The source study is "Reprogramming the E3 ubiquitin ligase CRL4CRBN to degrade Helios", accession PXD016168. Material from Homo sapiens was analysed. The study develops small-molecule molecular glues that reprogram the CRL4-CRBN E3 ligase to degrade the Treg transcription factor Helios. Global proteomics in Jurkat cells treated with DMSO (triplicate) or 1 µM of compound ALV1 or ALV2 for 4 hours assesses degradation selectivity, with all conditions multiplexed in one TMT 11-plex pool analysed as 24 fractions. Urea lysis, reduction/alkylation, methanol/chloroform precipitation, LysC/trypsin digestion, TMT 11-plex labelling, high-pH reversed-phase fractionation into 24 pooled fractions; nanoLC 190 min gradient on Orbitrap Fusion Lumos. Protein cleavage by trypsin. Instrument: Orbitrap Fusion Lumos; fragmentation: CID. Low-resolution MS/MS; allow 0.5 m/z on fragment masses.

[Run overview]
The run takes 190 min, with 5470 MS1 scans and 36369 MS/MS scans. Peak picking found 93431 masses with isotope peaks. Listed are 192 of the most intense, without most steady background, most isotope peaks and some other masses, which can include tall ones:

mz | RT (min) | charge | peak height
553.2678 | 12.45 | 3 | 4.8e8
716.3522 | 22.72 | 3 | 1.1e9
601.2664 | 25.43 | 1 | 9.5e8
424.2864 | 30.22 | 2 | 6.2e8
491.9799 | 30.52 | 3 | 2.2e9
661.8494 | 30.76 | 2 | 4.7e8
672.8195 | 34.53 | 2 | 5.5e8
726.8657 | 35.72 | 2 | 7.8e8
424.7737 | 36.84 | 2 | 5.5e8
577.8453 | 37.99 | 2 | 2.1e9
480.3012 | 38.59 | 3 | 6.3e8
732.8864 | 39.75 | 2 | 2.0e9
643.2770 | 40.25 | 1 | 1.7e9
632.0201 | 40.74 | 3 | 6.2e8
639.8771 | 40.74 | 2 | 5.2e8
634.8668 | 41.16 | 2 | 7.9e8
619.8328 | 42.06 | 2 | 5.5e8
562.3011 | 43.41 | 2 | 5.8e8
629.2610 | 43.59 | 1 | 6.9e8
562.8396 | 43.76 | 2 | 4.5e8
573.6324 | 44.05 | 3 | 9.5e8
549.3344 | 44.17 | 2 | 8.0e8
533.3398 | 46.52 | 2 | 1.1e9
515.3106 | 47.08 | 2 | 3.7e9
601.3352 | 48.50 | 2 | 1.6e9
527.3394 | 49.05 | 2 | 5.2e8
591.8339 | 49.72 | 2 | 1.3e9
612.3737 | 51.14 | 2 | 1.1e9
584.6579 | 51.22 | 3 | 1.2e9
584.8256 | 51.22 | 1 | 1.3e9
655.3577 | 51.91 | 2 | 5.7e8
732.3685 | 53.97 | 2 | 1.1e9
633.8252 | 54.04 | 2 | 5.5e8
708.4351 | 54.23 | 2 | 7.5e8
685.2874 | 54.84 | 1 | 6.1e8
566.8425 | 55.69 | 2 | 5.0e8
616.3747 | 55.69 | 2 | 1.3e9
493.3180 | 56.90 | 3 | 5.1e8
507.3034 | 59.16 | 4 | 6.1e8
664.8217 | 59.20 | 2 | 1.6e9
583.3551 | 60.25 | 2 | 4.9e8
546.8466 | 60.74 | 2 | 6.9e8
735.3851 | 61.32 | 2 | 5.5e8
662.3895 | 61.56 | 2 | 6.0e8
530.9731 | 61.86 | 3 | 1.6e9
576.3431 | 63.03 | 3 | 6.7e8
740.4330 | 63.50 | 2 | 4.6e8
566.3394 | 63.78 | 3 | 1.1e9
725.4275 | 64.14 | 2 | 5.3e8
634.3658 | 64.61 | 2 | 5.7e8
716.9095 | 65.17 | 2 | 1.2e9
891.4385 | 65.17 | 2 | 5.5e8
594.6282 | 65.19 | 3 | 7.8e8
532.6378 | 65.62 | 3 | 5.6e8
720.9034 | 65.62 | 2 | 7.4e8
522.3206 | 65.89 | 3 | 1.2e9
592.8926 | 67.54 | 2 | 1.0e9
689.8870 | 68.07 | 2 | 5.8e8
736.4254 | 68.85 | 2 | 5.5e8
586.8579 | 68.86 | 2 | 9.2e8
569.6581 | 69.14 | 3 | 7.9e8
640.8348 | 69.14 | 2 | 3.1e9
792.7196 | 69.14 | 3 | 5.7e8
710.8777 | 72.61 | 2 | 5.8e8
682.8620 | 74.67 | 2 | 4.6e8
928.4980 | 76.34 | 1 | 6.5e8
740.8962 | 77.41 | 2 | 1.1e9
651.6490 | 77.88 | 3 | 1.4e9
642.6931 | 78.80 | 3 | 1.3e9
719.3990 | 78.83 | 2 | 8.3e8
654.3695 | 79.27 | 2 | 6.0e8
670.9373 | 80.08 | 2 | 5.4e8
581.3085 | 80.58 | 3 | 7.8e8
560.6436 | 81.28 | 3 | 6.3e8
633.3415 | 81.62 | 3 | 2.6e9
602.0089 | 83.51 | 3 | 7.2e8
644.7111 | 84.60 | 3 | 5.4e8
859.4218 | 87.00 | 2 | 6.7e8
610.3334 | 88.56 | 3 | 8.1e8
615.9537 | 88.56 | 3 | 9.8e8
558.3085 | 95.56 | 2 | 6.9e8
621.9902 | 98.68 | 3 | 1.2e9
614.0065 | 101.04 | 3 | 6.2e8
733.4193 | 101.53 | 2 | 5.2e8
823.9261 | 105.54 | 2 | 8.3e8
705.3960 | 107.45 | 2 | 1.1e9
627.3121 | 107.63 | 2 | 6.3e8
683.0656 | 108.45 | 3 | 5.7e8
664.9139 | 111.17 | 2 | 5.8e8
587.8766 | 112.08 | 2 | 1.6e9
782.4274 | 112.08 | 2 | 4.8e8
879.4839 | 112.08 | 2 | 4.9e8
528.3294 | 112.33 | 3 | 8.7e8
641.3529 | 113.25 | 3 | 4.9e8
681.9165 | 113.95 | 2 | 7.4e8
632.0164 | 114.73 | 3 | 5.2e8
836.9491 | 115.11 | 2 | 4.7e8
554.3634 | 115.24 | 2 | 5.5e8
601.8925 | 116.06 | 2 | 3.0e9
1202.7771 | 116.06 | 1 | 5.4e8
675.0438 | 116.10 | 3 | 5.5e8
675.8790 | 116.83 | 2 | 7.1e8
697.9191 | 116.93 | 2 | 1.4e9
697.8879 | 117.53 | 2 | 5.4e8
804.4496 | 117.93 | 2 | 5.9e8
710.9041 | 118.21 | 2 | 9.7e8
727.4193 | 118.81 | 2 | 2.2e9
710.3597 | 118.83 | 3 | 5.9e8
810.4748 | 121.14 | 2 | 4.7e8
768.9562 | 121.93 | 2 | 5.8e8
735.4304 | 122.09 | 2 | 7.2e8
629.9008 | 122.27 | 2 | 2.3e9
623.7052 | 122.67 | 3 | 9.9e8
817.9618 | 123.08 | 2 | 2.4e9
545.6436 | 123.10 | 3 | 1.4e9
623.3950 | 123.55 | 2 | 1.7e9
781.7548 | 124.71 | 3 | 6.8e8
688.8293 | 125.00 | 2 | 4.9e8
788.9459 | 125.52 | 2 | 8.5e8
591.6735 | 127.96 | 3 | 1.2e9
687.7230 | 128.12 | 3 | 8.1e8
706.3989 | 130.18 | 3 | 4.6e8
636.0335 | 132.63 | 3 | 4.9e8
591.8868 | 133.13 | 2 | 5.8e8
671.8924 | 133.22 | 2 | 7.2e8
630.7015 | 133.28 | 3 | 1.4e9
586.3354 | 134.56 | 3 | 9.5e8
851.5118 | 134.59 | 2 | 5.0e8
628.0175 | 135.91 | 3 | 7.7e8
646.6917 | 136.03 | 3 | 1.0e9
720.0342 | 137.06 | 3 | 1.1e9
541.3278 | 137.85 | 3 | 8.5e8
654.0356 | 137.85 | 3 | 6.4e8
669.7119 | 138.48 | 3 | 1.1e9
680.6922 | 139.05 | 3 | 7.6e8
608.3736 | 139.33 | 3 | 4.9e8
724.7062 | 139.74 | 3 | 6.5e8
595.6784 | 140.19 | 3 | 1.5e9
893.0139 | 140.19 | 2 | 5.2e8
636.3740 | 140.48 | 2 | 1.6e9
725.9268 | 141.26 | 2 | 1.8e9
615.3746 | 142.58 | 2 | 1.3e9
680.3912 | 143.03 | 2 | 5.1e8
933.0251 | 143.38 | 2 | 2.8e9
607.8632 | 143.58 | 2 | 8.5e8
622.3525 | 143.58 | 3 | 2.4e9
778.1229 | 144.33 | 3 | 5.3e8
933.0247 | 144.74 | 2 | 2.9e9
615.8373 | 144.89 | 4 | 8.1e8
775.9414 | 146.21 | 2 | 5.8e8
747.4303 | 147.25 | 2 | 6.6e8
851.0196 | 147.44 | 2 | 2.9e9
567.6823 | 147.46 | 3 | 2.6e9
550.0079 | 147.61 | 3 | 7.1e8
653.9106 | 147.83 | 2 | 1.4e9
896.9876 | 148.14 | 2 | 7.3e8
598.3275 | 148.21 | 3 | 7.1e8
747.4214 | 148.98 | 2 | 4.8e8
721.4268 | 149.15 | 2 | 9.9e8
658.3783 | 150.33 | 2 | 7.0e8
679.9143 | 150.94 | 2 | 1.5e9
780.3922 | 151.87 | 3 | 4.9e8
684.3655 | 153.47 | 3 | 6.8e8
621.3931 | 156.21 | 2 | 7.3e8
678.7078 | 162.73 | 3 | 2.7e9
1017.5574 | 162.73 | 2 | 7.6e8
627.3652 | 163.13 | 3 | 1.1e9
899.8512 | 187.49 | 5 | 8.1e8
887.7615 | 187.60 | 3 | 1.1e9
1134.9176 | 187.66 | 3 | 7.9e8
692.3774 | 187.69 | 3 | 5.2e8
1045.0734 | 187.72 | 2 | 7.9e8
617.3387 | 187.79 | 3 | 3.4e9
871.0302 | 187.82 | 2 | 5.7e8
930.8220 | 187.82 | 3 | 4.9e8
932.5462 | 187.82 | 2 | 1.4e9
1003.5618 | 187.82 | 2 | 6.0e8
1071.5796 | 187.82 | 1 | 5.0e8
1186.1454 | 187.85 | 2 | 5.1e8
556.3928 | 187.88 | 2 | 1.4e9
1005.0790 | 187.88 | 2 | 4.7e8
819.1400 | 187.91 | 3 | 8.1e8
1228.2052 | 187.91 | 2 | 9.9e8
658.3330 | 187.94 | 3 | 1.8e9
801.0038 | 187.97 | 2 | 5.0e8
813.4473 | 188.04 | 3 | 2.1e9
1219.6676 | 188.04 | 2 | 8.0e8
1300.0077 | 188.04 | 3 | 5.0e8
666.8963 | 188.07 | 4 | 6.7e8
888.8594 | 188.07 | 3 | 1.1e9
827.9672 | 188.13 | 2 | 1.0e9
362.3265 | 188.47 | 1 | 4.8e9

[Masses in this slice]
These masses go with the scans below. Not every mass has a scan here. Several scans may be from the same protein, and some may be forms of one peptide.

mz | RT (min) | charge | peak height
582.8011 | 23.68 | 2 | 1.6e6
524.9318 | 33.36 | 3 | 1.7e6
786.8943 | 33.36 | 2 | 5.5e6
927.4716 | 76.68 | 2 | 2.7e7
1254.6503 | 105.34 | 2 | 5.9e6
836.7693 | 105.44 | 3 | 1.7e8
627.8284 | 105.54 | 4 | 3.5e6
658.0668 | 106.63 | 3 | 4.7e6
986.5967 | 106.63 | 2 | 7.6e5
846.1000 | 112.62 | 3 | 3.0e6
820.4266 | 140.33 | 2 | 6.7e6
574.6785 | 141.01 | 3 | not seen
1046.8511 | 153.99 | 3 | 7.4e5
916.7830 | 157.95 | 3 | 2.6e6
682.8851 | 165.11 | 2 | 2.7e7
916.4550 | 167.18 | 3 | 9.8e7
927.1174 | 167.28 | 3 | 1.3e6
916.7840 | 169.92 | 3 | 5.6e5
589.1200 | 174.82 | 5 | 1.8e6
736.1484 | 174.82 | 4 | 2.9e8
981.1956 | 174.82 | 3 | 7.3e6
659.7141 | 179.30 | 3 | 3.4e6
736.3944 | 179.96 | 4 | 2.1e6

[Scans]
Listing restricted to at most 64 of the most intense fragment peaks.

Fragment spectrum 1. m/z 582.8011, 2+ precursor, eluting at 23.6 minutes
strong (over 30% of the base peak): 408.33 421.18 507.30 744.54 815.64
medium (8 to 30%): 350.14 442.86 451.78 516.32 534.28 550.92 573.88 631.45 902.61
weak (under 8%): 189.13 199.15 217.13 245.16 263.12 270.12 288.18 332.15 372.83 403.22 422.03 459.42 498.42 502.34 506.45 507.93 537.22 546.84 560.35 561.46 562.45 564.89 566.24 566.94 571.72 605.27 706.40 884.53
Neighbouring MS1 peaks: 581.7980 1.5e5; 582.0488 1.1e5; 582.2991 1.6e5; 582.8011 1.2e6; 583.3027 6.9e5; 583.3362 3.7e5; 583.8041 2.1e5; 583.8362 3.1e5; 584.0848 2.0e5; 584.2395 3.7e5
Match: [TMT6plex]-TQTAIASED
Chance of being right: 0.99
Runners-up: none
Source protein: Spectrin beta chain, non-erythrocytic 1 (SPTBN1, Q01082)
Fragment assignments:
- y2-H2O, 245.16
- y2, 263.12
- y3-H2O, 332.15
- y3, 350.14
- y4-H2O, 403.22
- y4, 421.18
- y4 M+1, 422.03
- b2, 459.42
- y5-H2O, 516.32
- y5, 534.28
- prec-H2O++, 573.88
- b4, 631.45
- b5, 744.54
- b6, 815.64
- b7-H2O, 884.53
- b7, 902.61

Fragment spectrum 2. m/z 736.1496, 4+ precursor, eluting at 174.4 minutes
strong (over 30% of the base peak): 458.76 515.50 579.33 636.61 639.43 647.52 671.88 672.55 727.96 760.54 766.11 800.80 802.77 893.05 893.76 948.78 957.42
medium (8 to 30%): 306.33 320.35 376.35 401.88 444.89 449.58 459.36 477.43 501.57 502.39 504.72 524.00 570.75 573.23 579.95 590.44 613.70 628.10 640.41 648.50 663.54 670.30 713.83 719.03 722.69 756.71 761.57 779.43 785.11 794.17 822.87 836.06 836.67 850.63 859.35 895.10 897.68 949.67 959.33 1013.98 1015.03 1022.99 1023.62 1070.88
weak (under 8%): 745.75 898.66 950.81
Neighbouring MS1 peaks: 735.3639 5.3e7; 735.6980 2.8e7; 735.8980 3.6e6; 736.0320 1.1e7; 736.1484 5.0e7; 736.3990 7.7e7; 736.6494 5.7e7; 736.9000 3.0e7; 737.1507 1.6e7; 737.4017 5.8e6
Match: [TMT6plex]-SNAHYNLQNAFNLAEQHLGLTK[TMT6plex]
Chance of being right: 0.99
Runners-up: none
Source protein: Spectrin beta chain, non-erythrocytic 1 (SPTBN1, Q01082)
Fragment assignments:
- b4++, 320.35
- y1, 376.35
- b5++, 401.88
- b6++, 458.76
- y2, 477.43
- b3, 502.39
- b7++, 515.50
- b8++, 579.33
- y3, 590.44
- b9++, 636.61
- b4, 639.43
- b4 M+1, 640.41
- y4, 647.52
- y4 M+1, 648.50
- b10++, 671.88
- b11++, 745.75
- y5, 760.54
- y5 M+1, 761.57
- b18+++, 766.11
- y12++, 800.80
- b12++, 802.77
- y13++, 836.06
- b13++, 859.35
- y14++, 893.05
- y6, 897.68
- y6 M+1, 898.66
- y15++, 957.42
- b15++, 959.33
- y16++ or b16-H2O++, 1013.98
- b16++, 1022.99
- y17++, 1070.88

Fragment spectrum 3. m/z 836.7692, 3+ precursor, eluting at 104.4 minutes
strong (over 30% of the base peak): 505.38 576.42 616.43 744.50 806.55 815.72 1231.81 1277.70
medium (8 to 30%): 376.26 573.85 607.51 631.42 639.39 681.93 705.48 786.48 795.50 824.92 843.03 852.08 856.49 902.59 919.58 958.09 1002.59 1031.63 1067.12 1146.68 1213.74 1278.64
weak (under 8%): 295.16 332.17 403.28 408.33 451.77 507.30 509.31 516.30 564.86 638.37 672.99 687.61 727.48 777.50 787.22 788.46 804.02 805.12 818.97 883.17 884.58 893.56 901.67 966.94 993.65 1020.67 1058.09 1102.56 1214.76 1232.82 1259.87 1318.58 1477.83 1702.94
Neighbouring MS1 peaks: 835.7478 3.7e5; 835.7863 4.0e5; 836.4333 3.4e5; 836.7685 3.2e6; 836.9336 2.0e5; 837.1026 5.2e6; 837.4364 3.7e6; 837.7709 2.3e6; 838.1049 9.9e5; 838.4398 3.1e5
Against scan 1, this peptide measures about 1343.70 Da heavier. The peaks in common include that scan's b4, b5 and b6.
Match: [TMT6plex]-TQTAIASEDMPNTLTEAEK[TMT6plex]
Chance of being right: 0.99
Runners-up: none
Source protein: Spectrin beta chain, non-erythrocytic 1 (SPTBN1, Q01082)
Fragment assignments:
- y1, 376.26
- b6++, 408.33
- y2, 505.38
- b9-H2O++, 564.86
- b9++, 573.85
- y3, 576.42
- y9-H2O++, 607.51
- y9++, 616.43
- b4, 631.42
- b10++, 639.39
- y10-H2O++, 672.99
- y10++, 681.93
- y4, 705.48
- b5-NH3, 727.48
- b5, 744.50
- b13-H2O++, 786.48
- y5-H2O, 788.46
- y12++, 804.02
- y5, 806.55
- b6, 815.72
- b14-H2O++, 843.03
- b14++, 852.08
- y14++, 883.17
- b7-H2O, 884.58
- b15-H2O++, 893.56
- y6-H2O, 901.67
- y6, 919.58
- b16-H2O++, 958.09
- b17-H2O++, 993.65
- b17++ or y7-H2O, 1002.59
- y7, 1020.67
- b8, 1031.63
- b18-H2O++, 1058.09
- b18++, 1067.12
- b9, 1146.68
- y9-H2O, 1213.74
- y9-H2O M+1, 1214.76
- y9, 1231.81
- y9 M+1, 1232.82
- b10, 1277.70
- b10 M+1, 1278.64
- y11, 1477.83
- b14, 1702.94

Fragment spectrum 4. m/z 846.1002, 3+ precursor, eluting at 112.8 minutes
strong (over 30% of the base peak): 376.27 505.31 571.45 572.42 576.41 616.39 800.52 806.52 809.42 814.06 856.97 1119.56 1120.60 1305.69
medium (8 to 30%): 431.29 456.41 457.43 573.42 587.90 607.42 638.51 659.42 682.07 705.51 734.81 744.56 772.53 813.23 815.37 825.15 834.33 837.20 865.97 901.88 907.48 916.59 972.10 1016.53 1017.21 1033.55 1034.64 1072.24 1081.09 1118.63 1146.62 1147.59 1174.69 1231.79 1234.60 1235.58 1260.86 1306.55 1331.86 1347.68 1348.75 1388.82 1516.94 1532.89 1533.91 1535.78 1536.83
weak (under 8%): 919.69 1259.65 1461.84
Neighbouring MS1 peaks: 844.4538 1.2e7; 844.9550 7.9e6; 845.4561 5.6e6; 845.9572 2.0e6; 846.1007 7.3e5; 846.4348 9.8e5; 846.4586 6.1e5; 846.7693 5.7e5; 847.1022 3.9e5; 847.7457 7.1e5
Match: [TMT6plex]-TQTAIAS[Formyl]EDMPNTLTEAEK[TMT6plex]
Chance of being right: 0.50
Runners-up: [TMT6plex]-T[Formyl]QTAIASEDMPNTLTEAEK[TMT6plex], probability 0.20; [TMT6plex]-TQT[Formyl]AIASEDMPNTLTEAEK[TMT6plex], probability 0.20; anything else, probability 0.10
Same sequence; the site is what is uncertain.
Source protein: Spectrin beta chain, non-erythrocytic 1 (SPTBN1, Q01082)
Fragment assignments (first sequence):
- y1, 376.27
- a2, 431.29
- y2, 505.31
- y3, 576.41
- b9++, 587.90
- y9-H2O++, 607.42
- y9++, 616.39
- y10++, 682.07
- y4, 705.51
- b5, 744.56
- b13-H2O++, 800.52
- y5, 806.52
- b13++, 809.42
- b14-H2O++, 856.97
- b14++, 865.97
- b15-H2O++, 907.48
- b15++, 916.59
- y6, 919.69
- b16-H2O++, 972.10
- b17++, 1016.53
- b18-H2O++, 1072.24
- b18++, 1081.09
- b9, 1174.69
- y9, 1231.79
- b10, 1305.69
- b10 M+1, 1306.55

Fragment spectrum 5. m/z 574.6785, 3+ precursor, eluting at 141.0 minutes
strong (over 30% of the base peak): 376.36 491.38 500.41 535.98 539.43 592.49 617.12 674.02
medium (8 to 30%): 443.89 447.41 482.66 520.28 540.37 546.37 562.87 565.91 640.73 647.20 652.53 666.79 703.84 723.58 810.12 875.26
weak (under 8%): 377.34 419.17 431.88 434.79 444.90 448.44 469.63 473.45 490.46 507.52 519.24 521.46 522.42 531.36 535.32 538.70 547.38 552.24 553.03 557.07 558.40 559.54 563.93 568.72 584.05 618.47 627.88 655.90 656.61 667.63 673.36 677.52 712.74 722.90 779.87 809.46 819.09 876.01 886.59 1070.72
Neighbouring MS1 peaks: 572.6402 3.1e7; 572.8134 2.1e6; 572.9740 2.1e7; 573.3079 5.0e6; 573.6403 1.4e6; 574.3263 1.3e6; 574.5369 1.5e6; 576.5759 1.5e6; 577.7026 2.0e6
Match: [TMT6plex]-QALQDTLALYK[TMT6plex]
Chance of being right: 0.99
Runners-up: none
Source protein: Spectrin beta chain, non-erythrocytic 1 (SPTBN1, Q01082)
Fragment assignments:
- y1, 376.36
- y1 M+1, 377.34
- b6++, 443.89
- b7-H2O++, 491.38
- b7++, 500.41
- y2-NH3, 522.42
- b8++, 535.98
- y2, 539.43
- y2 M+1, 540.37
- b9++, 592.49
- y3, 652.53
- b10++, 674.02
- y4, 723.58
- b6, 886.59
- b8, 1070.72

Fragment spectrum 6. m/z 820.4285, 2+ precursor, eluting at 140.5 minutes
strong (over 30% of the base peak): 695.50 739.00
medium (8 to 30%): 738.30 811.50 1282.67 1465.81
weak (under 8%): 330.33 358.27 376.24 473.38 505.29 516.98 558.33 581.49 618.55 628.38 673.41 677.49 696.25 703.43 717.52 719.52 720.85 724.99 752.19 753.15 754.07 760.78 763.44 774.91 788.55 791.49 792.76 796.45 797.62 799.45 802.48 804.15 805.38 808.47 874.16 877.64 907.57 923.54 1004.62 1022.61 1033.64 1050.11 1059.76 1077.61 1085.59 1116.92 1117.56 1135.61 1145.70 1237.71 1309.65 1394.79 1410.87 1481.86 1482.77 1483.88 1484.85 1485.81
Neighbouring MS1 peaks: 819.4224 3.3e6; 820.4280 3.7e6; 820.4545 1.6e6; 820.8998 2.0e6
Match: [TMT6plex]-QFLVC[Carbamidomethyl]SIC[Carbamidomethyl]LDR
Chance of being right: 0.99
Runners-up: none
Source protein: Tripartite motif-containing protein 3 (TRIM3, O75382)
Fragment assignments:
- a1, 330.33
- b1, 358.27
- b2, 505.29
- b3, 618.55
- b4, 717.52
- y6, 763.44
- prec-H2O++, 811.50
- b5, 877.64
- y7, 923.54
- y8-H2O, 1004.62
- y8, 1022.61
- b7-H2O, 1059.76
- b7, 1077.61
- y9-H2O, 1117.56
- y9, 1135.61
- b8, 1237.71
- y10, 1282.67
- b10, 1465.81

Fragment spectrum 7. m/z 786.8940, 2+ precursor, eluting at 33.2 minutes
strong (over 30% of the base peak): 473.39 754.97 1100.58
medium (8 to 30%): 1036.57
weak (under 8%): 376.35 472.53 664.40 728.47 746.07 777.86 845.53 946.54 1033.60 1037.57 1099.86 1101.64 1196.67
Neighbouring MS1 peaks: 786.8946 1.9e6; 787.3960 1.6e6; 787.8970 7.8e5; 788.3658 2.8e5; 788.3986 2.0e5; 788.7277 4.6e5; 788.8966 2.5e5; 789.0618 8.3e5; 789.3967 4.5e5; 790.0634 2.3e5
Match: [TMT6plex]-M[Oxidation]YSTPC[Carbamidomethyl]DPK[TMT6plex]
Chance of being right: 0.99
Runners-up: none
Source protein: Protein mono-ADP-ribosyltransferase PARP9 (PARP9, Q8IXQ6)
Fragment assignments:
- y1, 376.35
- y2, 473.39
- b4, 728.47
- y5, 845.53
- b7, 1100.58
- b7 M+1, 1101.64

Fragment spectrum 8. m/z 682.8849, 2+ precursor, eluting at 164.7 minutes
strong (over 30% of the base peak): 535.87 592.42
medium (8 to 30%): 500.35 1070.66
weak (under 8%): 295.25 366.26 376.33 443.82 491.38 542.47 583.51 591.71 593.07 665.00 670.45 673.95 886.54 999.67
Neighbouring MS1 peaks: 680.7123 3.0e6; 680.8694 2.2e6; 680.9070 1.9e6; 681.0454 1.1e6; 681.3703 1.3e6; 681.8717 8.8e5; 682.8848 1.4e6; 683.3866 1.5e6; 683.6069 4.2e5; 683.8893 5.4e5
Against scan 5, this peptide measures about 357.26 Da lighter. Recurring here: scan 5's b6 and b8. Moved by the same mass: that scan's y3 to 295.25 (y2 here), y4 to 366.26 (y3 here).
Match: [TMT6plex]-QALQDTLALY
Chance of being right: 0.90
Runners-up: none
Source protein: Spectrin beta chain, non-erythrocytic 1 (SPTBN1, Q01082)
Fragment assignments:
- y2, 295.25
- y3, 366.26
- b4, 670.45
- prec-H2O++, 673.95
- b6, 886.54
- b7, 999.67
- b8, 1070.66

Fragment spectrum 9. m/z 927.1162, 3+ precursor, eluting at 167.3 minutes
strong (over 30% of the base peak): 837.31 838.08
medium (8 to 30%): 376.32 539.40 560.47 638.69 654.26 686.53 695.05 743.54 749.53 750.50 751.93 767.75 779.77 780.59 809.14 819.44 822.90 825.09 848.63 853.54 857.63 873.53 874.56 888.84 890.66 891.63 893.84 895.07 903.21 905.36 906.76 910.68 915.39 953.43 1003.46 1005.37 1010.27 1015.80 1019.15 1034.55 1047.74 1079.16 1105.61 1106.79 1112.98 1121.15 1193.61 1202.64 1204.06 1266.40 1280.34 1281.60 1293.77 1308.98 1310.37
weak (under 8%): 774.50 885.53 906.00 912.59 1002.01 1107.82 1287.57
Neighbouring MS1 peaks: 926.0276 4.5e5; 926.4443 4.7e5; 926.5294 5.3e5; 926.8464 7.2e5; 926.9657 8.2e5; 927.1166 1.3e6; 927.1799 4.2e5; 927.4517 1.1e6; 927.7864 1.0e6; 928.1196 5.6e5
Match: [TMT6plex]-SW[Dioxidation]HNVYC[Carbamidomethyl]VINNQEMGFYK[TMT6plex]
Chance of being right: 0.75
Runners-up: anything else, probability 0.25
Source protein: Spectrin beta chain, non-erythrocytic 1 (SPTBN1, Q01082), if the peptide is right
Fragment assignments:
- y1, 376.32
- y2, 539.40
- y3, 686.53
- y4, 743.54
- b11++, 825.09
- y5, 874.56
- b5, 885.53
- b13++, 953.43
- y6, 1003.46
- b14++, 1019.15
- b15++, 1047.74
- b16++, 1121.15
- b17-H2O++, 1193.61
- b17++, 1202.64

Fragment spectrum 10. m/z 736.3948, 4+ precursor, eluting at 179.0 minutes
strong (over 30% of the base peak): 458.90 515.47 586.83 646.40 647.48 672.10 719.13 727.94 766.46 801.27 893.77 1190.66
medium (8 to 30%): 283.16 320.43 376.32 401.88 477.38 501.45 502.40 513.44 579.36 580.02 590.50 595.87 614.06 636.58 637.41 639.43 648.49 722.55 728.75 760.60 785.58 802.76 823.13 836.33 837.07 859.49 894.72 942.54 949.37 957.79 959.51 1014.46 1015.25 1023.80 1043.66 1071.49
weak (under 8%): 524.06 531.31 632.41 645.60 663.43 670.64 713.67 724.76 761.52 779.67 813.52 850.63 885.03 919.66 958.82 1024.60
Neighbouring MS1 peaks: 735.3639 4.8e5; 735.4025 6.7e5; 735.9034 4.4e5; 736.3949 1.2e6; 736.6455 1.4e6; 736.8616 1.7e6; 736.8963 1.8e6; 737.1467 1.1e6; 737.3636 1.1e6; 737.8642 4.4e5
Against scan 2, the neutral mass is about 0.98 Da heavier. Shared peaks include that scan's b18+++, y1, y2, y3, y4, y5, y12++ and y15++.
Match: [TMT6plex]-SNAHYNLQNAFN[Deamidated]LAEQHLGLTK[TMT6plex]
Chance of being right: 0.55
Runners-up: [TMT6plex]-SNAHYNLQN[Deamidated]AFNLAEQHLGLTK[TMT6plex], probability 0.25; [TMT6plex]-SNAHYNLQNAFNLAEQ[Deamidated]HLGLTK[TMT6plex], probability 0.05
Same sequence; the site is what is uncertain.
Source protein: Spectrin beta chain, non-erythrocytic 1 (SPTBN1, Q01082)
Fragment assignments (first sequence):
- b4++, 320.43
- y1, 376.32
- b5++, 401.88
- b6++, 458.90
- y2, 477.38
- b3, 502.40
- y7++, 513.44
- b7++, 515.47
- b8++, 579.36
- y3, 590.50
- b9++, 636.58
- b4, 639.43
- y4, 647.48
- y4 M+1, 648.49
- b10++, 672.10
- y5, 760.60
- y5 M+1, 761.52
- b18+++, 766.46
- y12++, 801.27
- b20+++, 823.13
- b13++, 859.49
- y14++, 893.77
- y15++, 957.79
- b15++, 959.51
- y16++ or b16-H2O++, 1014.46
- b16++, 1023.80
- y17++, 1071.49

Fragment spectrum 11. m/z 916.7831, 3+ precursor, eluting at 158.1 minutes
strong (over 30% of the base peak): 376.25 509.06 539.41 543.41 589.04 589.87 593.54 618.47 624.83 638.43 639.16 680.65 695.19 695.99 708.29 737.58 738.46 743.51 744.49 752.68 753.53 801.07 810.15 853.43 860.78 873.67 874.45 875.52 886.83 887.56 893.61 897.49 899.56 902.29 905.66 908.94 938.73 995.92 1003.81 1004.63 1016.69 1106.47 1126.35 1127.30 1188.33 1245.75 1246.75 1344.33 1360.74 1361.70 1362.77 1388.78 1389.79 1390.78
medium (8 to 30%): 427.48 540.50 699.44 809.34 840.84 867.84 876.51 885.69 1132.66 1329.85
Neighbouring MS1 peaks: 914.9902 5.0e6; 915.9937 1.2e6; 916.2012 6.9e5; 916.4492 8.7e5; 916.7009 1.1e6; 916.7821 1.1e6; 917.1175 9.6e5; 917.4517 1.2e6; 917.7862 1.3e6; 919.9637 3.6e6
Match: [TMT6plex]-SWHNVYC[Carbamidomethyl]VIN[Deamidated]NQEMGFYK[TMT6plex]
Chance of being right: 0.65
Runners-up: [TMT6plex]-SWHNVYC[Carbamidomethyl]VINN[Deamidated]QEMGFYK[TMT6plex], probability 0.15; [TMT6plex]-SWHNVYC[Carbamidomethyl]VINNQ[Deamidated]EMGFYK[TMT6plex], probability 0.10
Same sequence; the site is what is uncertain.
Source protein: Spectrin beta chain, non-erythrocytic 1 (SPTBN1, Q01082)
Fragment assignments (first sequence):
- y1, 376.25
- b5++, 427.48
- b6++, 509.06
- y2, 539.41
- y2 M+1, 540.50
- b7++, 589.04
- b8++, 638.43
- b9++, 695.19
- y10++, 737.58
- y4, 743.51
- b10++, 752.68
- b11++, 809.34
- b5, 853.43
- b12++, 873.67
- y5, 874.45
- y5 M+1, 875.52
- b14++ or y6, 1003.81
- b6, 1016.69
- y8, 1245.75
- y9, 1360.74
- y9 M+1, 1361.70
- b9, 1388.78
- b9 M+1, 1389.79

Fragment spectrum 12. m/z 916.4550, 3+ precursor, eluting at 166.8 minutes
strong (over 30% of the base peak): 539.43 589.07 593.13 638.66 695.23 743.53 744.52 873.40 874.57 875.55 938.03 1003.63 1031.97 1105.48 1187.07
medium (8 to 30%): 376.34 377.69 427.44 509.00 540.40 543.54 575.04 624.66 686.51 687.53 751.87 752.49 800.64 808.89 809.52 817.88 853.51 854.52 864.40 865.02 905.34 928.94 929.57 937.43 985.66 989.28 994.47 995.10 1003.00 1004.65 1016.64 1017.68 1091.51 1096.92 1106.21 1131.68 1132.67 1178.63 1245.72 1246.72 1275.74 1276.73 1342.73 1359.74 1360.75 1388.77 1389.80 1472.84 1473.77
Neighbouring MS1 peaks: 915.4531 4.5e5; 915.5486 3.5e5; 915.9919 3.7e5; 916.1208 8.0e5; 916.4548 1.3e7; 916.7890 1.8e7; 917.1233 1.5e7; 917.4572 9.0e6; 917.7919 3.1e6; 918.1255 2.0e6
Match: [TMT6plex]-SWHNVYC[Carbamidomethyl]VINNQEMGFYK[TMT6plex]
Chance of being right: 0.99
Runners-up: none
Source protein: Spectrin beta chain, non-erythrocytic 1 (SPTBN1, Q01082)
Fragment assignments:
- y1, 376.34
- b4++, 377.69
- b5++, 427.44
- b6++, 509.00
- y2, 539.43
- y2 M+1, 540.40
- b7++, 589.07
- b8++, 638.66
- y3, 686.51
- y3 M+1, 687.53
- b9++, 695.23
- y4, 743.53
- y4 M+1, 744.52
- b10++, 751.87
- b11++, 808.89
- b5, 853.51
- b5 M+1, 854.52
- b12++, 873.40
- y5, 874.57
- y5 M+1, 875.55
- b13++, 937.43
- b14++, 1003.00
- y6, 1003.63
- y6 M+1, 1004.65
- b6, 1016.64
- b6 M+1, 1017.68
- b15++, 1031.97
- b16++, 1105.48
- y7, 1131.68
- y7 M+1, 1132.67
- y8, 1245.72
- y8 M+1, 1246.72
- b8, 1275.74
- b8 M+1, 1276.73
- y9-NH3, 1342.73
- y9, 1359.74
- y9 M+1, 1360.75
- b9, 1388.77
- y10, 1472.84
- y10 M+1, 1473.77

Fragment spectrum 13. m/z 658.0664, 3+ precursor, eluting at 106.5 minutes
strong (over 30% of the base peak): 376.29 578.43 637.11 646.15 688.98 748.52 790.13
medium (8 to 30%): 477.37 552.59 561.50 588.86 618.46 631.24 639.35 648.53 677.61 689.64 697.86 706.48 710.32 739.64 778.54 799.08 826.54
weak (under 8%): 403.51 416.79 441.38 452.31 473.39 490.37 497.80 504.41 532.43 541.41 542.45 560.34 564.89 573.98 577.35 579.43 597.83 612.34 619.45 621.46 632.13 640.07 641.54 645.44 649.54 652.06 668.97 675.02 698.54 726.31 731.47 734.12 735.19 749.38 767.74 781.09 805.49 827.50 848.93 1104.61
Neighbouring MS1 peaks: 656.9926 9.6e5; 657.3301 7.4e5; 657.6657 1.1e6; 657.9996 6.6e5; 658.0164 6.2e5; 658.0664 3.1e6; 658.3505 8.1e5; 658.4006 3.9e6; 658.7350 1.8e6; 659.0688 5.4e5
Match: [TMT6plex]-QALVGQPASLTVTTK[TMT6plex]
Chance of being right: 0.99
Runners-up: none
Source protein: Tripartite motif-containing protein 3 (TRIM3, O75382)
Fragment assignments:
- y1, 376.29
- y2, 477.37
- b8++, 497.80
- b9++, 541.41
- b3, 542.45
- y9++, 573.98
- y3, 578.43
- y3 M+1, 579.43
- b10-H2O++, 588.86
- b11-H2O++, 639.35
- b4, 641.54
- b11++, 648.53
- y4, 677.61
- b12-H2O++, 688.98
- b12++, 697.86
- b5, 698.54
- b13-H2O++, 739.64
- b13++, 748.52
- y5, 778.54
- b14-H2O++, 790.13
- b14++ or y14-H2O++, 799.08
- b6, 826.54
- b6 M+1, 827.50

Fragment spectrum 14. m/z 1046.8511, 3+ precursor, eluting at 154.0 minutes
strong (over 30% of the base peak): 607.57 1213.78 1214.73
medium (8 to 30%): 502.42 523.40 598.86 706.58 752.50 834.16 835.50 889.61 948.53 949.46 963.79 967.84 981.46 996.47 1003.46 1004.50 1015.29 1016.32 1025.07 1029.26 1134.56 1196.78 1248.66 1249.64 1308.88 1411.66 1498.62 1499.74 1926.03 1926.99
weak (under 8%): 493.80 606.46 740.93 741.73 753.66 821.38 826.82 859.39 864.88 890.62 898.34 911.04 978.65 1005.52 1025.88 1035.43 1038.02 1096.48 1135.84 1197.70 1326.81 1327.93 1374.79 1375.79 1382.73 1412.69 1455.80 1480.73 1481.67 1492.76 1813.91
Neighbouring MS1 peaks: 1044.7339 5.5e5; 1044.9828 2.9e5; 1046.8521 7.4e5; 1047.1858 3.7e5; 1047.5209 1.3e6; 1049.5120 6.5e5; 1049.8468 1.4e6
Match: [TMT6plex]-C[Carbamidomethyl]SETGALGENYSWQIPINHNDFK[TMT6plex]
Chance of being right: 0.99
Runners-up: none
Source protein: Protein mono-ADP-ribosyltransferase PARP9 (PARP9, Q8IXQ6)
Fragment assignments:
- y6++, 502.42
- y2, 523.40
- b3, 606.46
- y8++, 607.57
- b11++, 706.58
- b12-H2O++, 740.93
- y4, 752.50
- y4 M+1, 753.66
- y11++, 821.38
- b13-H2O++, 834.16
- b6, 835.50
- y12++, 864.88
- y5, 889.61
- y5 M+1, 890.62
- b7, 948.53
- b7 M+1, 949.46
- b15++, 963.79
- y6 or y14++, 1003.46
- y16++, 1096.48
- b9, 1134.56
- y8-NH3, 1196.78
- y8-NH3 M+1, 1197.70
- y8, 1213.78
- y8 M+1, 1214.73
- b10, 1248.66
- b10 M+1, 1249.64
- b21++ or y9-H2O, 1308.88
- y9, 1326.81
- y9 M+1, 1327.93
- b11, 1411.66
- b11 M+1, 1412.69
- b12-H2O, 1480.73
- b12, 1498.62
- b12 M+1, 1499.74
- b15, 1926.03
- b15 M+1, 1926.99

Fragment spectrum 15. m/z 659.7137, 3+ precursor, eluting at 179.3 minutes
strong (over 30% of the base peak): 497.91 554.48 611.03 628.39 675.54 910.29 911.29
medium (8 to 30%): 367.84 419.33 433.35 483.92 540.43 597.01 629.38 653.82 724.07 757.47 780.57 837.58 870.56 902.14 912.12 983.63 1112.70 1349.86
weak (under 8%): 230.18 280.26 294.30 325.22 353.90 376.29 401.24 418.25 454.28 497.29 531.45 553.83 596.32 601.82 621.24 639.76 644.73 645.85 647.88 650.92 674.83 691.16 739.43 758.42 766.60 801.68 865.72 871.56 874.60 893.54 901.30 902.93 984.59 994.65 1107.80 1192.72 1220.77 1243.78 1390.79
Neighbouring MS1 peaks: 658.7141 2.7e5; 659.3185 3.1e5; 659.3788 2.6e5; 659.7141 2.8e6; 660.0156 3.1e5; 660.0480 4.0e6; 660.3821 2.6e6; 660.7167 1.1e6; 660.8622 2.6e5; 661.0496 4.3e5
Match: [TMT6plex]-K[TMT6plex]FMELLEPLNER
Chance of being right: 0.99
Runners-up: none
Source protein: Spectrin beta chain, non-erythrocytic 1 (SPTBN1, Q01082)
Fragment assignments:
- b1++, 294.30
- b2++, 367.84
- y3-NH3, 401.24
- y3, 418.25
- b3++, 433.35
- b4++, 497.91
- y4, 531.45
- b5++, 554.48
- b6++, 611.03
- y5, 628.39
- y5 M+1, 629.38
- prec-H2O+++, 653.82
- b7++, 675.54
- b8++, 724.07
- y6-H2O, 739.43
- y6, 757.47
- y6 M+1, 758.42
- b9++, 780.57
- a3 or b10++, 837.58
- b3, 865.72
- y7, 870.56
- y7 M+1, 871.56
- b11++, 902.14
- y8, 983.63
- y8 M+1, 984.59
- b4, 994.65
- b5, 1107.80
- y9, 1112.70
- b6, 1220.77
- y10, 1243.78
- b7, 1349.86
- y11, 1390.79

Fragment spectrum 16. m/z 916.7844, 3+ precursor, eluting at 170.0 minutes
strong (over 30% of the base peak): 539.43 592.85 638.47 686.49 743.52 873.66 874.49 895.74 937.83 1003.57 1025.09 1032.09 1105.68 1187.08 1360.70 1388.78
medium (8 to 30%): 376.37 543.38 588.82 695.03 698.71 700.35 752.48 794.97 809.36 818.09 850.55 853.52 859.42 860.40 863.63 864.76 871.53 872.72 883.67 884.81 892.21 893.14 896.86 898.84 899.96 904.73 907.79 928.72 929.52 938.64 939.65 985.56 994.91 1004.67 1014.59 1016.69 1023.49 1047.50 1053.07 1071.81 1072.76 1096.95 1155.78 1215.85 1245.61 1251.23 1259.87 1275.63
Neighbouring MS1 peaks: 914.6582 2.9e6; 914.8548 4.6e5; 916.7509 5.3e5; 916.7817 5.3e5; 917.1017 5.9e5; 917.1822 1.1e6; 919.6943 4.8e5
Relative to scan 12, this peptide measures about 0.99 Da heavier. Shared peaks include scan 12's b16++, y1, y2, y3, y4, y5, y6 and y8.
Match: [TMT6plex]-SWHNVYC[Carbamidomethyl]VIN[Deamidated]NQEMGFYK[TMT6plex]
Chance of being right: 0.95
Runners-up: none
Source protein: Spectrin beta chain, non-erythrocytic 1 (SPTBN1, Q01082)
Fragment assignments:
- y1, 376.37
- y2, 539.43
- b7++, 588.82
- b8++, 638.47
- y3, 686.49
- b9++, 695.03
- y4, 743.52
- b10++, 752.48
- b11++, 809.36
- b5, 853.52
- b12++, 873.66
- y5, 874.49
- b13++, 937.83
- y13-H2O++, 939.65
- y6-H2O, 985.56
- y6, 1003.57
- y6 M+1, 1004.67
- b6, 1016.69
- b15++, 1032.09
- b16++, 1105.68
- b17++, 1187.08
- y8, 1245.61
- b8, 1275.63
- y9, 1360.70
- b9, 1388.78

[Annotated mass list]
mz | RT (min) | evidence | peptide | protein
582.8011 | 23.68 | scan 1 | [TMT6plex]-TQTAIASED | SPTBN1
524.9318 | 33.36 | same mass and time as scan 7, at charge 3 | [TMT6plex]-M[Oxidation]YSTPC[Carbamidomethyl]DPK[TMT6plex] | PARP9
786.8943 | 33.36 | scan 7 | [TMT6plex]-M[Oxidation]YSTPC[Carbamidomethyl]DPK[TMT6plex] | PARP9
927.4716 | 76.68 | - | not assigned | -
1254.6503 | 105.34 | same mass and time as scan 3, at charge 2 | [TMT6plex]-TQTAIASEDMPNTLTEAEK[TMT6plex] | SPTBN1
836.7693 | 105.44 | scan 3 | [TMT6plex]-TQTAIASEDMPNTLTEAEK[TMT6plex] | SPTBN1
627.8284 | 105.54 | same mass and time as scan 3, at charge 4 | [TMT6plex]-TQTAIASEDMPNTLTEAEK[TMT6plex] | SPTBN1
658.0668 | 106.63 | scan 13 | [TMT6plex]-QALVGQPASLTVTTK[TMT6plex] | TRIM3
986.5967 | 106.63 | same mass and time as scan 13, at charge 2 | [TMT6plex]-QALVGQPASLTVTTK[TMT6plex] | TRIM3
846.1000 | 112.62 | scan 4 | [TMT6plex]-TQTAIAS[Formyl]EDMPNTLTEAEK[TMT6plex] (site uncertain) | SPTBN1
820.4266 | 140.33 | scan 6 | [TMT6plex]-QFLVC[Carbamidomethyl]SIC[Carbamidomethyl]LDR | TRIM3
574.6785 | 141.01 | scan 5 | [TMT6plex]-QALQDTLALYK[TMT6plex] | SPTBN1
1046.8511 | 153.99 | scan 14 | [TMT6plex]-C[Carbamidomethyl]SETGALGENYSWQIPINHNDFK[TMT6plex] | PARP9
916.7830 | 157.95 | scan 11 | [TMT6plex]-SWHNVYC[Carbamidomethyl]VIN[Deamidated]NQEMGFYK[TMT6plex] (site uncertain) | SPTBN1
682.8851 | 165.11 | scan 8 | [TMT6plex]-QALQDTLALY | SPTBN1
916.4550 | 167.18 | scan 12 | [TMT6plex]-SWHNVYC[Carbamidomethyl]VINNQEMGFYK[TMT6plex] | SPTBN1
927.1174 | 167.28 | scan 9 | [TMT6plex]-SW[Dioxidation]HNVYC[Carbamidomethyl]VINNQEMGFYK[TMT6plex] (uncertain) | SPTBN1, if the peptide is right
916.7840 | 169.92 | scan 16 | [TMT6plex]-SWHNVYC[Carbamidomethyl]VIN[Deamidated]NQEMGFYK[TMT6plex] | SPTBN1
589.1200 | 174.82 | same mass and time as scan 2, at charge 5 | [TMT6plex]-SNAHYNLQNAFNLAEQHLGLTK[TMT6plex] | SPTBN1
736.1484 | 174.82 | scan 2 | [TMT6plex]-SNAHYNLQNAFNLAEQHLGLTK[TMT6plex] | SPTBN1
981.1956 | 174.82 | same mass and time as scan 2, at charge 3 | [TMT6plex]-SNAHYNLQNAFNLAEQHLGLTK[TMT6plex] | SPTBN1
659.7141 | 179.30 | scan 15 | [TMT6plex]-K[TMT6plex]FMELLEPLNER | SPTBN1
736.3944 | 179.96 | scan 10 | [TMT6plex]-SNAHYNLQNAFN[Deamidated]LAEQHLGLTK[TMT6plex] (site uncertain) | SPTBN1

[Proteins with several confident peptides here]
- Scans 1, 2, 3, 4, 5, 8, 10, 11, 12, 15 and 16: 7 peptides of Spectrin beta chain, non-erythrocytic 1 (SPTBN1, Q01082). These scans cover residues 228-249, 843-853, 1081-1099, 1466-1477 and 2221-2238 of its 2364 residues. Scan 9 may belong here too.
- Scans 6 and 13: 2 peptides of Tripartite motif-containing protein 3 (TRIM3, O75382). These scans cover residues 18-28 and 334-348 of its 744 residues.
- Scans 7 and 14: 2 peptides of Protein mono-ADP-ribosyltransferase PARP9 (PARP9, Q8IXQ6). These scans cover residues 50-72 and 723-731 of its 854 residues.